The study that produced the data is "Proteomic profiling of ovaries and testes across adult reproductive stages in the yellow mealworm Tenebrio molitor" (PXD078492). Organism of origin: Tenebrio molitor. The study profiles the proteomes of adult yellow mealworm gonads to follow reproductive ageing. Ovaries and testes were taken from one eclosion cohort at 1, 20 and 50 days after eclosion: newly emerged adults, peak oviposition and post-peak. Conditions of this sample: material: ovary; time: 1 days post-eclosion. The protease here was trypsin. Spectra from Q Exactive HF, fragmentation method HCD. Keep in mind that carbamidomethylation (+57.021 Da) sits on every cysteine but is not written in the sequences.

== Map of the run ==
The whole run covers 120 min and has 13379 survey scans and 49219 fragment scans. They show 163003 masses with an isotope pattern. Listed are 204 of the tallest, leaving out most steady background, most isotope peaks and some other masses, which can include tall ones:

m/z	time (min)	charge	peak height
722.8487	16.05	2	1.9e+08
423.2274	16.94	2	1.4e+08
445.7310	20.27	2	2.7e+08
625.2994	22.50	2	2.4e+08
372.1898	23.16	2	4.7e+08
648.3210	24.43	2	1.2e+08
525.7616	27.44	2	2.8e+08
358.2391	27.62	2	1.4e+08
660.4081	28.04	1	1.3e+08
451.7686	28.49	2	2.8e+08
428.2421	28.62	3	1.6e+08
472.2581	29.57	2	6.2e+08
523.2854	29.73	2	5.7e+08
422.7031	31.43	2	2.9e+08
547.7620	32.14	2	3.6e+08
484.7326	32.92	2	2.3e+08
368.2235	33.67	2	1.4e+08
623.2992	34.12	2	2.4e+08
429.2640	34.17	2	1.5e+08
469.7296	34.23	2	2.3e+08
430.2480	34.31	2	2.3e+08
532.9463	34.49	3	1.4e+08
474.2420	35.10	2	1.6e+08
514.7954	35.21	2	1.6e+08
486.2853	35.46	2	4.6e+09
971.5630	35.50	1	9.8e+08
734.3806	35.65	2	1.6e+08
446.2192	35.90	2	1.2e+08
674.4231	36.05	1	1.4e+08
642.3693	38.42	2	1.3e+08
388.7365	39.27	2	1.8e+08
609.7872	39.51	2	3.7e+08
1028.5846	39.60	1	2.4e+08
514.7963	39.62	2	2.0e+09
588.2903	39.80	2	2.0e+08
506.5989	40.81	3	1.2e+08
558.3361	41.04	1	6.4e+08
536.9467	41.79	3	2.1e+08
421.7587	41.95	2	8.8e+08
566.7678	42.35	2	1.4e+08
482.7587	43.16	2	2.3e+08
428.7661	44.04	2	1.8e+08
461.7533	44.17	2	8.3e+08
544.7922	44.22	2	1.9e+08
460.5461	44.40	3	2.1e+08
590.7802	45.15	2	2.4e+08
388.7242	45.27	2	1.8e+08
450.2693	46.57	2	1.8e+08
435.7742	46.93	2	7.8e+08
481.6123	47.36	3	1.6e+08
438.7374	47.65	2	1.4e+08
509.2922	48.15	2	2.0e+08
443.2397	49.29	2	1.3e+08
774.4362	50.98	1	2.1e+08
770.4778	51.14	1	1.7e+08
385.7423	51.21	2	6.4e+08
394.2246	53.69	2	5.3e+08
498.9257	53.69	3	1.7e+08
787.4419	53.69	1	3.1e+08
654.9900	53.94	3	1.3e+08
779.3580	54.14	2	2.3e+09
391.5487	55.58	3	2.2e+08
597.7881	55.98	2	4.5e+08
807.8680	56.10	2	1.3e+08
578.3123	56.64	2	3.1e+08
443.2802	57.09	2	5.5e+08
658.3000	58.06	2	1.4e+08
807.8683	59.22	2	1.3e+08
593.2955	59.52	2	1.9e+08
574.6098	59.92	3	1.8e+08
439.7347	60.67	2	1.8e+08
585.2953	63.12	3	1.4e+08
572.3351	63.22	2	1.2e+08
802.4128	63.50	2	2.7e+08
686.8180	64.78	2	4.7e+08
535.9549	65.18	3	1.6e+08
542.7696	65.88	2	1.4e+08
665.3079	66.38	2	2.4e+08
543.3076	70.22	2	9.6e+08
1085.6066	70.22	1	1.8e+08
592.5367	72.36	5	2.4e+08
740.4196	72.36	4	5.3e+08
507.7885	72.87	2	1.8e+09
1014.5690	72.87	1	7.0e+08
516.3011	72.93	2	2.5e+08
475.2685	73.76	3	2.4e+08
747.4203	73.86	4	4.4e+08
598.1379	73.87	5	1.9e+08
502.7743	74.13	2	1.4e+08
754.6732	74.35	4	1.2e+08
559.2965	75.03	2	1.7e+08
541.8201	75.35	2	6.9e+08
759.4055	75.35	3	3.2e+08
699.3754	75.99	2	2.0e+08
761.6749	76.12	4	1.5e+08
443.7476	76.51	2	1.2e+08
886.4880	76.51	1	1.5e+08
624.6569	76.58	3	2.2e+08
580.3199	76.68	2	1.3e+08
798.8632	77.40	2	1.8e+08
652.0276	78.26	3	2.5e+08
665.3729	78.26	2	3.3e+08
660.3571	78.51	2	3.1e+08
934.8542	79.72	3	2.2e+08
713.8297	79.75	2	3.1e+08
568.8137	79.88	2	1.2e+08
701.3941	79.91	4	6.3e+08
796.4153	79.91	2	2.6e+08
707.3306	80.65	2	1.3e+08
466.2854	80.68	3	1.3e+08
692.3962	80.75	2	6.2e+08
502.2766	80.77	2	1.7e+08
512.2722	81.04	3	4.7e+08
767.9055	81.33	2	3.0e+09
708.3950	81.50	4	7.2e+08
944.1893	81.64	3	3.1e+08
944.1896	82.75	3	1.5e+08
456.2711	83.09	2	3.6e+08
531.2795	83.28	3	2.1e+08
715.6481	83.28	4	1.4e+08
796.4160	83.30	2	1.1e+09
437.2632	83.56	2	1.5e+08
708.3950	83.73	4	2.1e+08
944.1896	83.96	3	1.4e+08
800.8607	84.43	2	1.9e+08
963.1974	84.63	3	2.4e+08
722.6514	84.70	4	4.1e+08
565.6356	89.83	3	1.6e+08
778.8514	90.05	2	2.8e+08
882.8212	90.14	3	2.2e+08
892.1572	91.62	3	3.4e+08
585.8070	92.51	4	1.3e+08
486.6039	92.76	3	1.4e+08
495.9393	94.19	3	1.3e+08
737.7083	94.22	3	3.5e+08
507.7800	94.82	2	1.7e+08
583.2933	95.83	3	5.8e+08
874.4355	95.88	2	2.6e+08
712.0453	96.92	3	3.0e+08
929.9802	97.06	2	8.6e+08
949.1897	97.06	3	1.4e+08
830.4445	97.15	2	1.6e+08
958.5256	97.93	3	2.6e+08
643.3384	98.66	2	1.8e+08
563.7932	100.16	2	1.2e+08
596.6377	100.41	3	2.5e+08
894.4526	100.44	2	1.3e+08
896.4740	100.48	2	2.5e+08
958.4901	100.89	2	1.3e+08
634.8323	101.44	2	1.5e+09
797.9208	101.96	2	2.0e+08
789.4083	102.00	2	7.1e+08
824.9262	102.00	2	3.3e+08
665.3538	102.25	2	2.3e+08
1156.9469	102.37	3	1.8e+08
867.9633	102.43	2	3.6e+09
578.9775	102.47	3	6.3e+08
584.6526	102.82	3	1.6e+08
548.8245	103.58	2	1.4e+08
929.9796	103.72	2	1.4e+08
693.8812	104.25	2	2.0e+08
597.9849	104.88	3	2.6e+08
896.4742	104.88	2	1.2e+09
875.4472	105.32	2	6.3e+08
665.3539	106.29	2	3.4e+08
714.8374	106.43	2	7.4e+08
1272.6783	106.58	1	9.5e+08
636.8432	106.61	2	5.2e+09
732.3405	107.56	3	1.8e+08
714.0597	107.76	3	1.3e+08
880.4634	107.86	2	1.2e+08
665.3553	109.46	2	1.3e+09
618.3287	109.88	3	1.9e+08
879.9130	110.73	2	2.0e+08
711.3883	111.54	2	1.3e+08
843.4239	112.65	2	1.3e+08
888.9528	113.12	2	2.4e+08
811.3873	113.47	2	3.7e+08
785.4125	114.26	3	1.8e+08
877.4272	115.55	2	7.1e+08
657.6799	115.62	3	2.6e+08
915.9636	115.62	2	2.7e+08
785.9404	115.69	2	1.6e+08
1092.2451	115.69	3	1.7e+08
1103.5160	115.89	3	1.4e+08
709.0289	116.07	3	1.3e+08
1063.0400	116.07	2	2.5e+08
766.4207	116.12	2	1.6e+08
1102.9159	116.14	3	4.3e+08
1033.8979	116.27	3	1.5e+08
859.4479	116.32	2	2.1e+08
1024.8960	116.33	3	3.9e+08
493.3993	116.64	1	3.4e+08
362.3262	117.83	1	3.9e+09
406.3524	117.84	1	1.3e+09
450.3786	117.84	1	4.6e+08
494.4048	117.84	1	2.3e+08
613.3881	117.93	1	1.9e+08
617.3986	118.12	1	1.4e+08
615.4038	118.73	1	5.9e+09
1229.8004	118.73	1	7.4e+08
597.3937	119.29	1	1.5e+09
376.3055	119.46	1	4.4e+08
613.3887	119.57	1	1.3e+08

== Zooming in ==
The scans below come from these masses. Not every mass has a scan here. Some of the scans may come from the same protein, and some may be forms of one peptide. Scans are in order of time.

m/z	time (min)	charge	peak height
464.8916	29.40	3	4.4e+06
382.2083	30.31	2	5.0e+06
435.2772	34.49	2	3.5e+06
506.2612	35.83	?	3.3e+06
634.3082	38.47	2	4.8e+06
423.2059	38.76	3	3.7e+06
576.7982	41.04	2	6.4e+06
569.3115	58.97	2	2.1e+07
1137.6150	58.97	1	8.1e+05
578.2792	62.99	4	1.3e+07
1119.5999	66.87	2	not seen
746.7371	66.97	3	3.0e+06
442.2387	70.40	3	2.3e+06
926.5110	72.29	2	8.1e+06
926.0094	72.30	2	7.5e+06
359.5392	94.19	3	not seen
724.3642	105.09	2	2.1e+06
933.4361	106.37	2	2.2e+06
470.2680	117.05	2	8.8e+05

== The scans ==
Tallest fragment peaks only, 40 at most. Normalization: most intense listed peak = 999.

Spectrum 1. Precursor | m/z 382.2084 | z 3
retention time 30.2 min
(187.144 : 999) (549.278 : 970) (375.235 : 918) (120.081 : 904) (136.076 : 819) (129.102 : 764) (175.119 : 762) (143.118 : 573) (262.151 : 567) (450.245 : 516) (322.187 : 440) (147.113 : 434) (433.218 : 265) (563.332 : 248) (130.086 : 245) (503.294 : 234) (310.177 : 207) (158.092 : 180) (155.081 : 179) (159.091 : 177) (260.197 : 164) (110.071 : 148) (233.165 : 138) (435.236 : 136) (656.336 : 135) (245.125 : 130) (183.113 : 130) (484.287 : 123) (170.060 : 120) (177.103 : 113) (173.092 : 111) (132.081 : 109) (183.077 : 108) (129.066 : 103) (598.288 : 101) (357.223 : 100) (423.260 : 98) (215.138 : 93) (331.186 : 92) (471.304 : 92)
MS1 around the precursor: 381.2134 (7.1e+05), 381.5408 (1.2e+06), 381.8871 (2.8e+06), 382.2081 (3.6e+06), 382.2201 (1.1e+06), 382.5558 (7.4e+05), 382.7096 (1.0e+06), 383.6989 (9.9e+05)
Fragment matches: none
Top candidate: not identified

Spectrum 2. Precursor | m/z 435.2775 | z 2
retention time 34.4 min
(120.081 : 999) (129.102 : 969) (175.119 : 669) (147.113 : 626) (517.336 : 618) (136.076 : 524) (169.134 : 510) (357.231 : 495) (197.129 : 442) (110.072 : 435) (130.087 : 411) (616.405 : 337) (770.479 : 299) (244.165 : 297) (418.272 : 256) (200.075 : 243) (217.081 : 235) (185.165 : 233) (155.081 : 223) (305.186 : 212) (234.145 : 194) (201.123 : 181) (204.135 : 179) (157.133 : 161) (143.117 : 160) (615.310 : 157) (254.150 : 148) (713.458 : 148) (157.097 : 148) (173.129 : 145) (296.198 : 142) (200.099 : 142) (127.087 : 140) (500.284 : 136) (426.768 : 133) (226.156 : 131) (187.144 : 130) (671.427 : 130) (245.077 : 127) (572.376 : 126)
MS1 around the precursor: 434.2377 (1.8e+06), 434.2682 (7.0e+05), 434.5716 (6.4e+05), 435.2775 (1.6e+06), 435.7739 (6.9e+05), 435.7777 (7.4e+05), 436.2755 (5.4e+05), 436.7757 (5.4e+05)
Fragment matches: 147.11 -> y1 | 234.15 -> y2 | 305.19 -> y3 | 418.27 -> y4 | 517.34 -> y5 | 616.41 -> y6 | 713.46 -> y7 | 357.23 -> y7++ | 770.48 -> y8 | 157.10 -> b2 | 254.15 -> b3 | 130.09 -> y1-NH3 | 201.12 -> y4-NH3++ | 129.10 -> a2 | 226.16 -> a3 | 426.77 -> parent-NH3++ | 127.09 -> int. GP-CO | 155.08 -> int. GP | 169.13 -> int. PV-CO | 197.13 -> int. PV | 296.20 -> int. PVV
Top candidate: VGPVVIASK
P(correct): 99%
Also possible: none
Protein: beta-N-acetylhexosaminidase (GEV33_007850, A0A8J6LIG5)

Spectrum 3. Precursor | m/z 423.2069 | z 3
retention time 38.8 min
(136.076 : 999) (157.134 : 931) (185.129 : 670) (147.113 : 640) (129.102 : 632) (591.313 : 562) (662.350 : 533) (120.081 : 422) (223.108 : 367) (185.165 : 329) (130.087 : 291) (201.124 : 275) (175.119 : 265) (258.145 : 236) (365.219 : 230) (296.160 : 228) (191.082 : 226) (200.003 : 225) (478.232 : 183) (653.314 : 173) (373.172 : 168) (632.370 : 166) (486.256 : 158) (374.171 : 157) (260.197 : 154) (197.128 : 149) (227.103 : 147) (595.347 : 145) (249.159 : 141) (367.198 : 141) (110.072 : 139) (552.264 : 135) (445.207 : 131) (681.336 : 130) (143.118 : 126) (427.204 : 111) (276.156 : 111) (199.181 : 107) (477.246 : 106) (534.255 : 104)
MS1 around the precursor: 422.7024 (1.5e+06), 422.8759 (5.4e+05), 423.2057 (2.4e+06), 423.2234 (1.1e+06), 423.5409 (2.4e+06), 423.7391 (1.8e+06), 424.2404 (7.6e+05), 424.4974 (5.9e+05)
Fragment matches: 147.11 -> y1 | 276.16 -> y2 | 552.26 -> y4 | 653.31 -> y5 | 258.15 -> b2 | 373.17 -> b3 | 486.26 -> b4 | 129.10 -> y1-H2O | 130.09 -> y1-NH3 | 534.26 -> y4-H2O | 120.08 -> immonium F
Top candidate: KEDLETEFEK
P(correct): 99%
Also possible: none
Protein: Mediator of RNA polymerase II transcription subunit 17 (MED17, A0A8J6LEU8)

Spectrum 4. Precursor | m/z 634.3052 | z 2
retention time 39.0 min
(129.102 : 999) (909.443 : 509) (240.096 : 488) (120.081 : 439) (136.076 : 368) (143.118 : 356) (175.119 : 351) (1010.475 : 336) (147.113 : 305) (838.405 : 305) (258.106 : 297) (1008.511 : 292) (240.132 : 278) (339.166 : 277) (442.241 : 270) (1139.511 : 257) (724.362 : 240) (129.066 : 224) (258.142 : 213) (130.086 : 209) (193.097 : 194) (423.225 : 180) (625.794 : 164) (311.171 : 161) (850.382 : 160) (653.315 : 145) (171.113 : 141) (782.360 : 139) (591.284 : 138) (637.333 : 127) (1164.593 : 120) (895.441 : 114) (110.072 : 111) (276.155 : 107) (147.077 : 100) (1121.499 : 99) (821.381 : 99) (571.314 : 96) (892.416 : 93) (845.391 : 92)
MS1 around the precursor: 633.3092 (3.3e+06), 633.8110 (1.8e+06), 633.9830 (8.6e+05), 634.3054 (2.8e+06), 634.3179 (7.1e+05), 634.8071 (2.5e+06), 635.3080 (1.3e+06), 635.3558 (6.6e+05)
Same neutral mass as scan 3, at another charge and at about the same time. The peaks in common include that scan's b2, y1, y2 and y5.
Fragment matches: 147.11 -> y1 | 276.16 -> y2 | 423.23 -> y3 | 653.32 -> y5 | 782.36 -> y6 | 895.44 -> y7 | 1010.48 -> y8 | 1139.51 -> y9 | 258.14 -> b2 | 845.39 -> b7 | 1121.50 -> b9 | 129.10 -> y1-H2O | 130.09 -> y1-NH3 | 240.13 -> b2-H2O | 625.79 -> parent-NH3++ | 120.08 -> immonium F
Top candidate: KEDLETEFEK
P(correct): 99%
Also possible: none
Protein: Mediator of RNA polymerase II transcription subunit 17 (MED17, A0A8J6LEU8)

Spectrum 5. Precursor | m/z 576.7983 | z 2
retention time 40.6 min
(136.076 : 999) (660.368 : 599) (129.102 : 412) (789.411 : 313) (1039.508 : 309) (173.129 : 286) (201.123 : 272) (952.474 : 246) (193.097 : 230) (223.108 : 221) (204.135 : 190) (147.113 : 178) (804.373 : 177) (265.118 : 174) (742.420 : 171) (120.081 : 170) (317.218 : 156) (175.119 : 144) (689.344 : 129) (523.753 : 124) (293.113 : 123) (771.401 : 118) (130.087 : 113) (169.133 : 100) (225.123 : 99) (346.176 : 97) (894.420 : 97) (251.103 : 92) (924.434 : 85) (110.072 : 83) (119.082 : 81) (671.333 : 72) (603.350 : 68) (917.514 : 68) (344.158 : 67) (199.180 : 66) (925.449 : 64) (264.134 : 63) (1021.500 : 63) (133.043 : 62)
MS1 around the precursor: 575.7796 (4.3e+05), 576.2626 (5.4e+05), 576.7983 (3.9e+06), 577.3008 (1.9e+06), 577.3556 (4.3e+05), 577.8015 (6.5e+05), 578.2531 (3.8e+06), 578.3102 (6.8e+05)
Fragment matches: 147.11 -> y1 | 204.14 -> y2 | 317.22 -> y3 | 603.35 -> y6 | 660.37 -> y7 | 789.41 -> y8 | 952.47 -> y9 | 1039.51 -> y10 | 201.12 -> b2 | 129.10 -> y1-H2O | 130.09 -> y1-NH3 | 771.40 -> y8-H2O | 1021.50 -> y10-H2O | 346.18 -> b3-H2O | 173.13 -> a2 | 223.11 -> int. SY-CO | 251.10 -> int. SY | 265.12 -> int. YE-CO | 293.11 -> int. YE | 344.16 -> int. GGTQ | 136.08 -> immonium Y
Top candidate: ISYEGGTQIGK
P(correct): 99%
Also possible: none
Protein: beta-N-acetylhexosaminidase (GEV33_007850, A0A8J6LIG5)

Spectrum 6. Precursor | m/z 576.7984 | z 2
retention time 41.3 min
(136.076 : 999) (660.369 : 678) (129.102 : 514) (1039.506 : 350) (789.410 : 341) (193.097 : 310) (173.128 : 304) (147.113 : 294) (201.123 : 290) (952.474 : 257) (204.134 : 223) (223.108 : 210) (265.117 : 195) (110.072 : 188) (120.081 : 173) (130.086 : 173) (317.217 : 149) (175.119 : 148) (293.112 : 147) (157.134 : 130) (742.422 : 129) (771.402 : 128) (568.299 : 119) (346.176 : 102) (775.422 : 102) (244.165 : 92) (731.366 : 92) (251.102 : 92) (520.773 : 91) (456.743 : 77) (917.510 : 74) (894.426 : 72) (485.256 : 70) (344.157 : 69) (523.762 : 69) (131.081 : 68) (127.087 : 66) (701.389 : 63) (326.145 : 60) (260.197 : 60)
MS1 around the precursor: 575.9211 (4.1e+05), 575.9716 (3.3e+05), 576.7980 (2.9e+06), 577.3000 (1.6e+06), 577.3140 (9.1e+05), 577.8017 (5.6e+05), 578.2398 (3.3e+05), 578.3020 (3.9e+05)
The same precursor as scan 5. Shared peaks include scan 5's b2, y1, y2, y3, y7, y8, y9 and y10.
Fragment matches: 147.11 -> y1 | 204.13 -> y2 | 317.22 -> y3 | 660.37 -> y7 | 789.41 -> y8 | 952.47 -> y9 | 1039.51 -> y10 | 201.12 -> b2 | 129.10 -> y1-H2O | 130.09 -> y1-NH3 | 771.40 -> y8-H2O | 346.18 -> b3-H2O | 173.13 -> a2 | 223.11 -> int. SY-CO | 251.10 -> int. SY | 265.12 -> int. YE-CO | 293.11 -> int. YE | 344.16 -> int. GGTQ | 136.08 -> immonium Y
Top candidate: ISYEGGTQIGK
P(correct): 99%
Also possible: none
Protein: beta-N-acetylhexosaminidase (GEV33_007850, A0A8J6LIG5)

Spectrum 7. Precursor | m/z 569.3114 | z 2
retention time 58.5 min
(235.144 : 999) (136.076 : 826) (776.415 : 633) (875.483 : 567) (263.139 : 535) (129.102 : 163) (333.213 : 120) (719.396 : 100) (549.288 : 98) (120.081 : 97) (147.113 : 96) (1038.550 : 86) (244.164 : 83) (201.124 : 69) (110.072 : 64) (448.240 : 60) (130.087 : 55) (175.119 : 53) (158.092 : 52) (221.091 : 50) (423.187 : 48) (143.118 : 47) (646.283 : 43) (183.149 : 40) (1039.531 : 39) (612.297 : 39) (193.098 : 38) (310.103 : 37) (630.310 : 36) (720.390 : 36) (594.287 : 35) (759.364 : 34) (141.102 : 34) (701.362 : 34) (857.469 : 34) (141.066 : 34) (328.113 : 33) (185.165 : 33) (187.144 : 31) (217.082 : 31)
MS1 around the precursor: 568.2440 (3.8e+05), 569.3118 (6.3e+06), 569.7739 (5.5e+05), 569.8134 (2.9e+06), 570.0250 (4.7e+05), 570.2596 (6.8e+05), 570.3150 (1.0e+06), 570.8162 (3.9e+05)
Fragment matches: 147.11 -> y1 | 333.21 -> y3 | 448.24 -> y4 | 549.29 -> y5 | 719.40 -> y7 | 776.42 -> y8 | 875.48 -> y9 | 1038.55 -> y10 | 263.14 -> b2 | 129.10 -> y1-H2O | 130.09 -> y1-NH3 | 857.47 -> y9-H2O | 235.14 -> a2 | 217.08 -> int. TD | 136.08 -> immonium Y
Top candidate: VYVGGLTDSVK
P(correct): 99%
Also possible: none
Protein: Mediator of RNA polymerase II transcription subunit 17 (MED17, A0A8J6LEU8)

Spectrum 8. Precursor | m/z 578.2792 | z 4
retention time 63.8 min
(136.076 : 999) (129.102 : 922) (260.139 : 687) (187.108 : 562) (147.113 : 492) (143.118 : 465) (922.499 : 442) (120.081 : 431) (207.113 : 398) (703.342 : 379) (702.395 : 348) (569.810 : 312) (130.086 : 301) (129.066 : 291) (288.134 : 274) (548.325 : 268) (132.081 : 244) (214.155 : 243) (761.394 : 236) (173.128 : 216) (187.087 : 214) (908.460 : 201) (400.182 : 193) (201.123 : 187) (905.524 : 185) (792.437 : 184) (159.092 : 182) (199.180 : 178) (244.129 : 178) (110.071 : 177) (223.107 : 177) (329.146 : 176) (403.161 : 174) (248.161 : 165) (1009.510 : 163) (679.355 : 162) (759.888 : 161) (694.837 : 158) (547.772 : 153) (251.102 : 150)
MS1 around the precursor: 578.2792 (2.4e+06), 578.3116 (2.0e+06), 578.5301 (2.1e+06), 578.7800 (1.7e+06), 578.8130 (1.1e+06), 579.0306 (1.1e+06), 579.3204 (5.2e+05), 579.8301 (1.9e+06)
Fragment matches: none
Top candidate: unknown

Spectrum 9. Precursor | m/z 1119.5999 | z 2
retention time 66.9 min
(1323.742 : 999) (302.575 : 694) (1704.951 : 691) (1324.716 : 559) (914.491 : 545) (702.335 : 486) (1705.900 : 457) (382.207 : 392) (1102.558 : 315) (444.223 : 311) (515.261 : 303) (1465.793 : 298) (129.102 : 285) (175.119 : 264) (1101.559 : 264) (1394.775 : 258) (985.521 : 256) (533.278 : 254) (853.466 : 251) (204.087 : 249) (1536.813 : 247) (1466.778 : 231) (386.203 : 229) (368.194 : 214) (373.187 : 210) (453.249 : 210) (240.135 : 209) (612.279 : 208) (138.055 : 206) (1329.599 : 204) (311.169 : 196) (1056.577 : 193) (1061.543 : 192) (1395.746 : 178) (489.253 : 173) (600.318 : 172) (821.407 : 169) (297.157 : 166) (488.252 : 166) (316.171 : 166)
Fragment matches: 985.52 -> y10 | 1056.58 -> y11 | 1323.74 -> y14 | 1394.78 -> y15 | 1465.79 -> y16 | 1536.81 -> y17 | 1704.95 -> y19 | 533.28 -> b6 | 914.49 -> b11 | 129.10 -> y1-H2O | 373.19 -> b4-H2O | 444.22 -> b5-H2O | 515.26 -> b6-H2O | 240.14 -> int. AAP
Top candidate: FAATAAPAAAAPVAAAPAAAAKEEK picked at isotope +1
P(correct): 90%
Also possible: none
Protein: Large ribosomal subunit protein uL10 (GEV33_013361, A0A8J6H722)

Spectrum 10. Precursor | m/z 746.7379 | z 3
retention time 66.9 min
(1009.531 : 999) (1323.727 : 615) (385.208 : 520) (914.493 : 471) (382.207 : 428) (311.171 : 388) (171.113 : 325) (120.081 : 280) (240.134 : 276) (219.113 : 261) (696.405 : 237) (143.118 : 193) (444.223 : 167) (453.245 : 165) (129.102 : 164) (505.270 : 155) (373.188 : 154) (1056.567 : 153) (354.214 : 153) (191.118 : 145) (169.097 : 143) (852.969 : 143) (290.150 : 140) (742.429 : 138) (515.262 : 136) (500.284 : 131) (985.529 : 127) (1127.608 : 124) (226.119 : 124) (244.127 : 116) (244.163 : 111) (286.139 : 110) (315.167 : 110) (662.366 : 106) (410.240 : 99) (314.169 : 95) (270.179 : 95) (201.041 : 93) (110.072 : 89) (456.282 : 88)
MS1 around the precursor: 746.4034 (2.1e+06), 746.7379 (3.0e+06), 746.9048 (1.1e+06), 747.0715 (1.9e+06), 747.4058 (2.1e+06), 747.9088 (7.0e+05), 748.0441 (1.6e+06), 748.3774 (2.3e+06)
Fragment matches: 914.49 -> y9 | 985.53 -> y10 | 1056.57 -> y11 | 1127.61 -> y12 | 662.37 -> y14++ | 852.97 -> y19++ | 219.11 -> b2 | 290.15 -> b3 | 129.10 -> y1-H2O | 373.19 -> b4-H2O | 444.22 -> b5-H2O | 515.26 -> b6-H2O | 191.12 -> a2 | 226.12 -> int. AAT-H2O | 240.13 -> int. AAP | 244.13 -> int. AAT | 311.17 -> int. AAPA | 315.17 -> int. AATA | 382.21 -> int. PAAAA | 410.24 -> int. PVAAA | 120.08 -> immonium F
Top candidate: FAATAAPAAAAPVAAAPAAAAKEEK picked at isotope +1
P(correct): 90%
Also possible: none
Protein: Large ribosomal subunit protein uL10 (GEV33_013361, A0A8J6H722)

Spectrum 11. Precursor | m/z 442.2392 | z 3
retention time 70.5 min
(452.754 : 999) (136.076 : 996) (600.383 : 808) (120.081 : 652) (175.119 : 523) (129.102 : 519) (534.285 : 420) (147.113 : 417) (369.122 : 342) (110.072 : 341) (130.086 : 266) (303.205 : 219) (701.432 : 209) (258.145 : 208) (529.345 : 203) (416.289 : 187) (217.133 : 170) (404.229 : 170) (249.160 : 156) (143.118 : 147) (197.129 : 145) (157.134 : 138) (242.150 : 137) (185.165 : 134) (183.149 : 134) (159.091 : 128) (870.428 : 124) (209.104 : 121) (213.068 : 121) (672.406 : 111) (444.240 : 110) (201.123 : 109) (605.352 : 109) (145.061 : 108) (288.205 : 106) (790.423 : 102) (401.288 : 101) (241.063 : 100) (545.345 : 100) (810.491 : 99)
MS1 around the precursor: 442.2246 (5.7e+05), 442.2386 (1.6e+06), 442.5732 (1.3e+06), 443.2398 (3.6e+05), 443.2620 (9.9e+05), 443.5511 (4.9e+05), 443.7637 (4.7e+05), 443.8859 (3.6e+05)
Fragment matches: 175.12 -> y1 | 404.23 -> y6++ | 452.75 -> y7++ | 534.29 -> y8++ | 145.06 -> b2 | 258.15 -> b3 | 790.42 -> y6-NH3 | 444.24 -> y7-NH3++ | 120.08 -> immonium F | 136.08 -> immonium Y
Top candidate: SGLYPFSEIRR
P(correct): 99%
Also possible: none
Protein: Nudix hydrolase domain-containing protein (GEV33_000732, A0A8J6HWD5)

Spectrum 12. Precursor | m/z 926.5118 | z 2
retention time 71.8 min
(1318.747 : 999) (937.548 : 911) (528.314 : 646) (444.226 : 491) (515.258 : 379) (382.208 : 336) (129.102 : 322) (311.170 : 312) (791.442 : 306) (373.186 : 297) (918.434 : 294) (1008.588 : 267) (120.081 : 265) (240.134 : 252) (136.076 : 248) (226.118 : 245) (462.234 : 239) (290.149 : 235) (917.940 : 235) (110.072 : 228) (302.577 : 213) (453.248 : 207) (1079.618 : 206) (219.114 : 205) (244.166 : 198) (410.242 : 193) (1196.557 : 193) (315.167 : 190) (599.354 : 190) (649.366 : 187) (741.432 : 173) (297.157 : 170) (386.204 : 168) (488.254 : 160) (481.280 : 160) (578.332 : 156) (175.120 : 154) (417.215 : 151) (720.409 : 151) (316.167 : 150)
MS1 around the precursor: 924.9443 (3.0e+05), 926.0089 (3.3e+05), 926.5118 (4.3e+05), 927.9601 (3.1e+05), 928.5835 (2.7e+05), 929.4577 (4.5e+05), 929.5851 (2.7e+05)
Fragment matches: 528.31 -> y6 | 599.35 -> y7 | 741.43 -> y9 | 937.55 -> y11 | 1008.59 -> y12 | 1079.62 -> y13 | 1318.75 -> y16 | 219.11 -> b2 | 290.15 -> b3 | 462.23 -> b5 | 129.10 -> y1-H2O | 373.19 -> b4-H2O | 444.23 -> b5-H2O | 515.26 -> b6-H2O | 240.13 -> int. AAP | 311.17 -> int. AAPA | 315.17 -> int. AATA | 382.21 -> int. PAAAA | 410.24 -> int. PVAAA | 120.08 -> immonium F
Top candidate: FAATAAPAAAAPVAAAPAAAAK picked at isotope +1
P(correct): 90%
Also possible: none
Protein: Large ribosomal subunit protein uL10 (GEV33_013361, A0A8J6H722)

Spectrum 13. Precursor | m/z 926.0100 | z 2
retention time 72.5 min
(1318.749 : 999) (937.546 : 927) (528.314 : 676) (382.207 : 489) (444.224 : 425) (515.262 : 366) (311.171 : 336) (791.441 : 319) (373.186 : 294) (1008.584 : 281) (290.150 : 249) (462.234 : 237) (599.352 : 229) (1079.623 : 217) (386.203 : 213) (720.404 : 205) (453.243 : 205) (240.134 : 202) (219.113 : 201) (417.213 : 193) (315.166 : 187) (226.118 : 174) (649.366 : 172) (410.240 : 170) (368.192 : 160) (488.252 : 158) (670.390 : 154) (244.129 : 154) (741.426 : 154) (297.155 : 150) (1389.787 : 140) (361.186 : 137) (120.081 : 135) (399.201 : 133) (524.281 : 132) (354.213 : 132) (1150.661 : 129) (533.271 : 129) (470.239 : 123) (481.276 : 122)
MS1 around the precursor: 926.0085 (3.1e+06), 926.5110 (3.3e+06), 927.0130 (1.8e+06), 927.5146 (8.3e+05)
Fragment matches: 528.31 -> y6 | 599.35 -> y7 | 670.39 -> y8 | 741.43 -> y9 | 937.55 -> y11 | 1008.58 -> y12 | 1079.62 -> y13 | 1150.66 -> y14 | 1318.75 -> y16 | 1389.79 -> y17 | 219.11 -> b2 | 290.15 -> b3 | 462.23 -> b5 | 533.27 -> b6 | 373.19 -> b4-H2O | 444.22 -> b5-H2O | 515.26 -> b6-H2O | 226.12 -> int. AAT-H2O | 240.13 -> int. AAP | 244.13 -> int. AAT | 311.17 -> int. AAPA | 315.17 -> int. AATA | 382.21 -> int. PAAAA | 410.24 -> int. PVAAA | 120.08 -> immonium F
Top candidate: FAATAAPAAAAPVAAAPAAAAK
P(correct): 99%
Also possible: none
Protein: Large ribosomal subunit protein uL10 (GEV33_013361, A0A8J6H722)

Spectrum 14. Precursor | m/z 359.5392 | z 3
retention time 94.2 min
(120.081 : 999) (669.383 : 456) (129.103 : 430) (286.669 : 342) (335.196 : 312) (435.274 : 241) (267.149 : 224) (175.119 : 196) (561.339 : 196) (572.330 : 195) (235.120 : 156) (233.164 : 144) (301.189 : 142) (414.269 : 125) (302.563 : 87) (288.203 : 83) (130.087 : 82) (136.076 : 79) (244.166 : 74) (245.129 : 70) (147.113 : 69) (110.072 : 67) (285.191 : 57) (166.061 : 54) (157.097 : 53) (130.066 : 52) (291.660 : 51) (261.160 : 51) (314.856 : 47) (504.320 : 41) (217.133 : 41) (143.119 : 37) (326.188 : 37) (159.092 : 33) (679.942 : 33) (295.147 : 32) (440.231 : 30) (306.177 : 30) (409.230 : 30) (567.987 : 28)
Fragment matches: 175.12 -> y1 | 288.20 -> y2 | 435.27 -> y3 | 572.33 -> y4 | 286.67 -> y4++ | 669.38 -> y5 | 335.20 -> y5++ | 261.16 -> b2 | 233.16 -> a2 | 217.13 -> int. FP-CO | 235.12 -> int. PH | 245.13 -> int. FP | 267.15 -> int. FF-CO | 295.15 -> int. FF | 110.07 -> immonium H | 120.08 -> immonium F
Top candidate: IFFPHFLR
P(correct): 98%
Also possible: none
Protein: TOG domain-containing protein (GEV33_013192, A0A8J6H8Y4)

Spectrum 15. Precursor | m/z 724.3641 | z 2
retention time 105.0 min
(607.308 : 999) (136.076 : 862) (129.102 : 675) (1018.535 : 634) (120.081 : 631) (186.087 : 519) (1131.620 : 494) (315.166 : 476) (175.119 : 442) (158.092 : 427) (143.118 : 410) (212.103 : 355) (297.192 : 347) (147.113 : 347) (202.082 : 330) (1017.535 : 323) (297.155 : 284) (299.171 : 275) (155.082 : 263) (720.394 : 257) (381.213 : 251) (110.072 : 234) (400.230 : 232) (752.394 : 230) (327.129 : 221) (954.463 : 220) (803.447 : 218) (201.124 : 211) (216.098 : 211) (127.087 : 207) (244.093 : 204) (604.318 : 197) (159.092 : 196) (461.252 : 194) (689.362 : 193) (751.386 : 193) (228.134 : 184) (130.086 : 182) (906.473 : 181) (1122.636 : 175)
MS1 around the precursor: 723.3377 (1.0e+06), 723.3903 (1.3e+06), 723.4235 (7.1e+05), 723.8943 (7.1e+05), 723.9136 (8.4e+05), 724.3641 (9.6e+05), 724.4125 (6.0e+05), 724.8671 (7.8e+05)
Fragment matches: 147.11 -> y1 | 381.21 -> y3 | 607.31 -> y5 | 720.39 -> y6 | 906.47 -> y7 | 186.09 -> b2 | 299.17 -> b3 | 129.10 -> y1-H2O | 130.09 -> y1-NH3 | 158.09 -> a2 | 120.08 -> immonium F | 159.09 -> immonium W
Top candidate: NAINEWLPEFSK
P(correct): 99%
Also possible: none
Protein: GH84 domain-containing protein (GEV33_003378, A0A8J6LE68)

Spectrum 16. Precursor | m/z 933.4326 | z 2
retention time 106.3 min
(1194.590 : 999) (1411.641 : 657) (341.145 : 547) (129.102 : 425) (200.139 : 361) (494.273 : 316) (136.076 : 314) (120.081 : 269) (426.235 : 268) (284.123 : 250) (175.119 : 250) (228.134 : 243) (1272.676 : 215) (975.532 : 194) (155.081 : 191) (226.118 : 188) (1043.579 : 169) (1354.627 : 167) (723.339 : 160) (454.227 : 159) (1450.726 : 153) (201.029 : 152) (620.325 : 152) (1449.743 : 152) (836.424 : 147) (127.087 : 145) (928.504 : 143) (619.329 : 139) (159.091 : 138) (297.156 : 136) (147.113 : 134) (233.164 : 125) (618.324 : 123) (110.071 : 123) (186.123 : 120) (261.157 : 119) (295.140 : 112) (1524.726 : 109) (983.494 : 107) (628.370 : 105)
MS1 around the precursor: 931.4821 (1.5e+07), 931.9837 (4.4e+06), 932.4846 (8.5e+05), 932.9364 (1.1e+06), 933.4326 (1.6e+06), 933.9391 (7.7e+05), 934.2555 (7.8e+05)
Fragment matches: 175.12 -> y1 | 494.27 -> y4 | 723.34 -> y6 | 836.42 -> y7 | 983.49 -> y8 | 1194.59 -> y10 | 1354.63 -> y11 | 1411.64 -> y12 | 1524.73 -> y13 | 155.08 -> b2 | 226.12 -> b3 | 341.15 -> b4 | 454.23 -> b5 | 127.09 -> a2 | 426.24 -> a5 | 200.14 -> int. LN-CO | 228.13 -> int. LN | 284.12 -> int. PAD | 120.08 -> immonium F
Top candidate: GPADIGCPNFLNDAFTR picked at isotope +1
P(correct): 90%
Also possible: none
Protein: beta-N-acetylhexosaminidase (GEV33_007850, A0A8J6LIG5)

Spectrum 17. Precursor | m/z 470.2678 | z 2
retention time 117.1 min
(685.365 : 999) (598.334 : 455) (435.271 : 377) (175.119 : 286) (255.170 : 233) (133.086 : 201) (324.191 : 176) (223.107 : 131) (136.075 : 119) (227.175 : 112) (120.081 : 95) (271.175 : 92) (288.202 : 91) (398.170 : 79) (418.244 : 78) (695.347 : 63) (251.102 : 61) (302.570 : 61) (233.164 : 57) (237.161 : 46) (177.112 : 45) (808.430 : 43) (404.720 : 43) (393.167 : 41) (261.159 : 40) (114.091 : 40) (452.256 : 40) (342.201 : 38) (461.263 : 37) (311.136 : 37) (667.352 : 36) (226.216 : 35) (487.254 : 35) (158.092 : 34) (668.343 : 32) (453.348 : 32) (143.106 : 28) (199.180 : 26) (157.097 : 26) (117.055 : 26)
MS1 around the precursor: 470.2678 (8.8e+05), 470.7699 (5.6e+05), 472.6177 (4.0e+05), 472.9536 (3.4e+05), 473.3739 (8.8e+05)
Fragment matches: none
Top candidate: no peptide assigned

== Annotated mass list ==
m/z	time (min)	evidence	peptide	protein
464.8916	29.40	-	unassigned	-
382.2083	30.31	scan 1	unassigned	-
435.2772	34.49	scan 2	VGPVVIASK	beta-N-acetylhexosaminidase (A0A8J6LIG5)
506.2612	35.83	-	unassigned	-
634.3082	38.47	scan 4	KEDLETEFEK	MED17
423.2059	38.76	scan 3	KEDLETEFEK	MED17
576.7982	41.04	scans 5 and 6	ISYEGGTQIGK	beta-N-acetylhexosaminidase (A0A8J6LIG5)
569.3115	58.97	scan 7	VYVGGLTDSVK	MED17
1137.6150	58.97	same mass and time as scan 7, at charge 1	VYVGGLTDSVK	MED17
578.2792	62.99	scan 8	unassigned	-
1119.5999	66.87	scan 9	FAATAAPAAAAPVAAAPAAAAKEEK picked at isotope +1	Large ribosomal subunit protein uL10 (A0A8J6H722)
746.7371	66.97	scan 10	FAATAAPAAAAPVAAAPAAAAKEEK picked at isotope +1	Large ribosomal subunit protein uL10 (A0A8J6H722)
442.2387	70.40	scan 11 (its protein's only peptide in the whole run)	SGLYPFSEIRR	Nudix hydrolase domain-containing protein (A0A8J6HWD5) (rests on one peptide)
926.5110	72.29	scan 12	FAATAAPAAAAPVAAAPAAAAK picked at isotope +1	Large ribosomal subunit protein uL10 (A0A8J6H722)
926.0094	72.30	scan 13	FAATAAPAAAAPVAAAPAAAAK	Large ribosomal subunit protein uL10 (A0A8J6H722)
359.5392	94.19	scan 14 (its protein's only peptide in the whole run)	IFFPHFLR	TOG domain-containing protein (A0A8J6H8Y4) (rests on one peptide)
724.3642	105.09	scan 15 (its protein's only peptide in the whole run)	NAINEWLPEFSK	GH84 domain-containing protein (A0A8J6LE68) (rests on one peptide)
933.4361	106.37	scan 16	GPADIGCPNFLNDAFTR picked at isotope +1	beta-N-acetylhexosaminidase (A0A8J6LIG5)
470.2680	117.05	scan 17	unassigned	-

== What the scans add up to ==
- Scans 2, 5, 6 and 16: 3 peptides of beta-N-acetylhexosaminidase (GEV33_007850, A0A8J6LIG5). These scans cover residues 600-608, 636-652 and 1229-1239 of its 1644 residues.
- Scans 3, 4 and 7: 2 peptides of Mediator of RNA polymerase II transcription subunit 17 (MED17, A0A8J6LEU8). These scans cover residues 571-591 of its 750 residues.
- Scans 9, 10, 12 and 13: 2 peptides of Large ribosomal subunit protein uL10 (GEV33_013361, A0A8J6H722). These scans cover residues 295-319 of its 336 residues.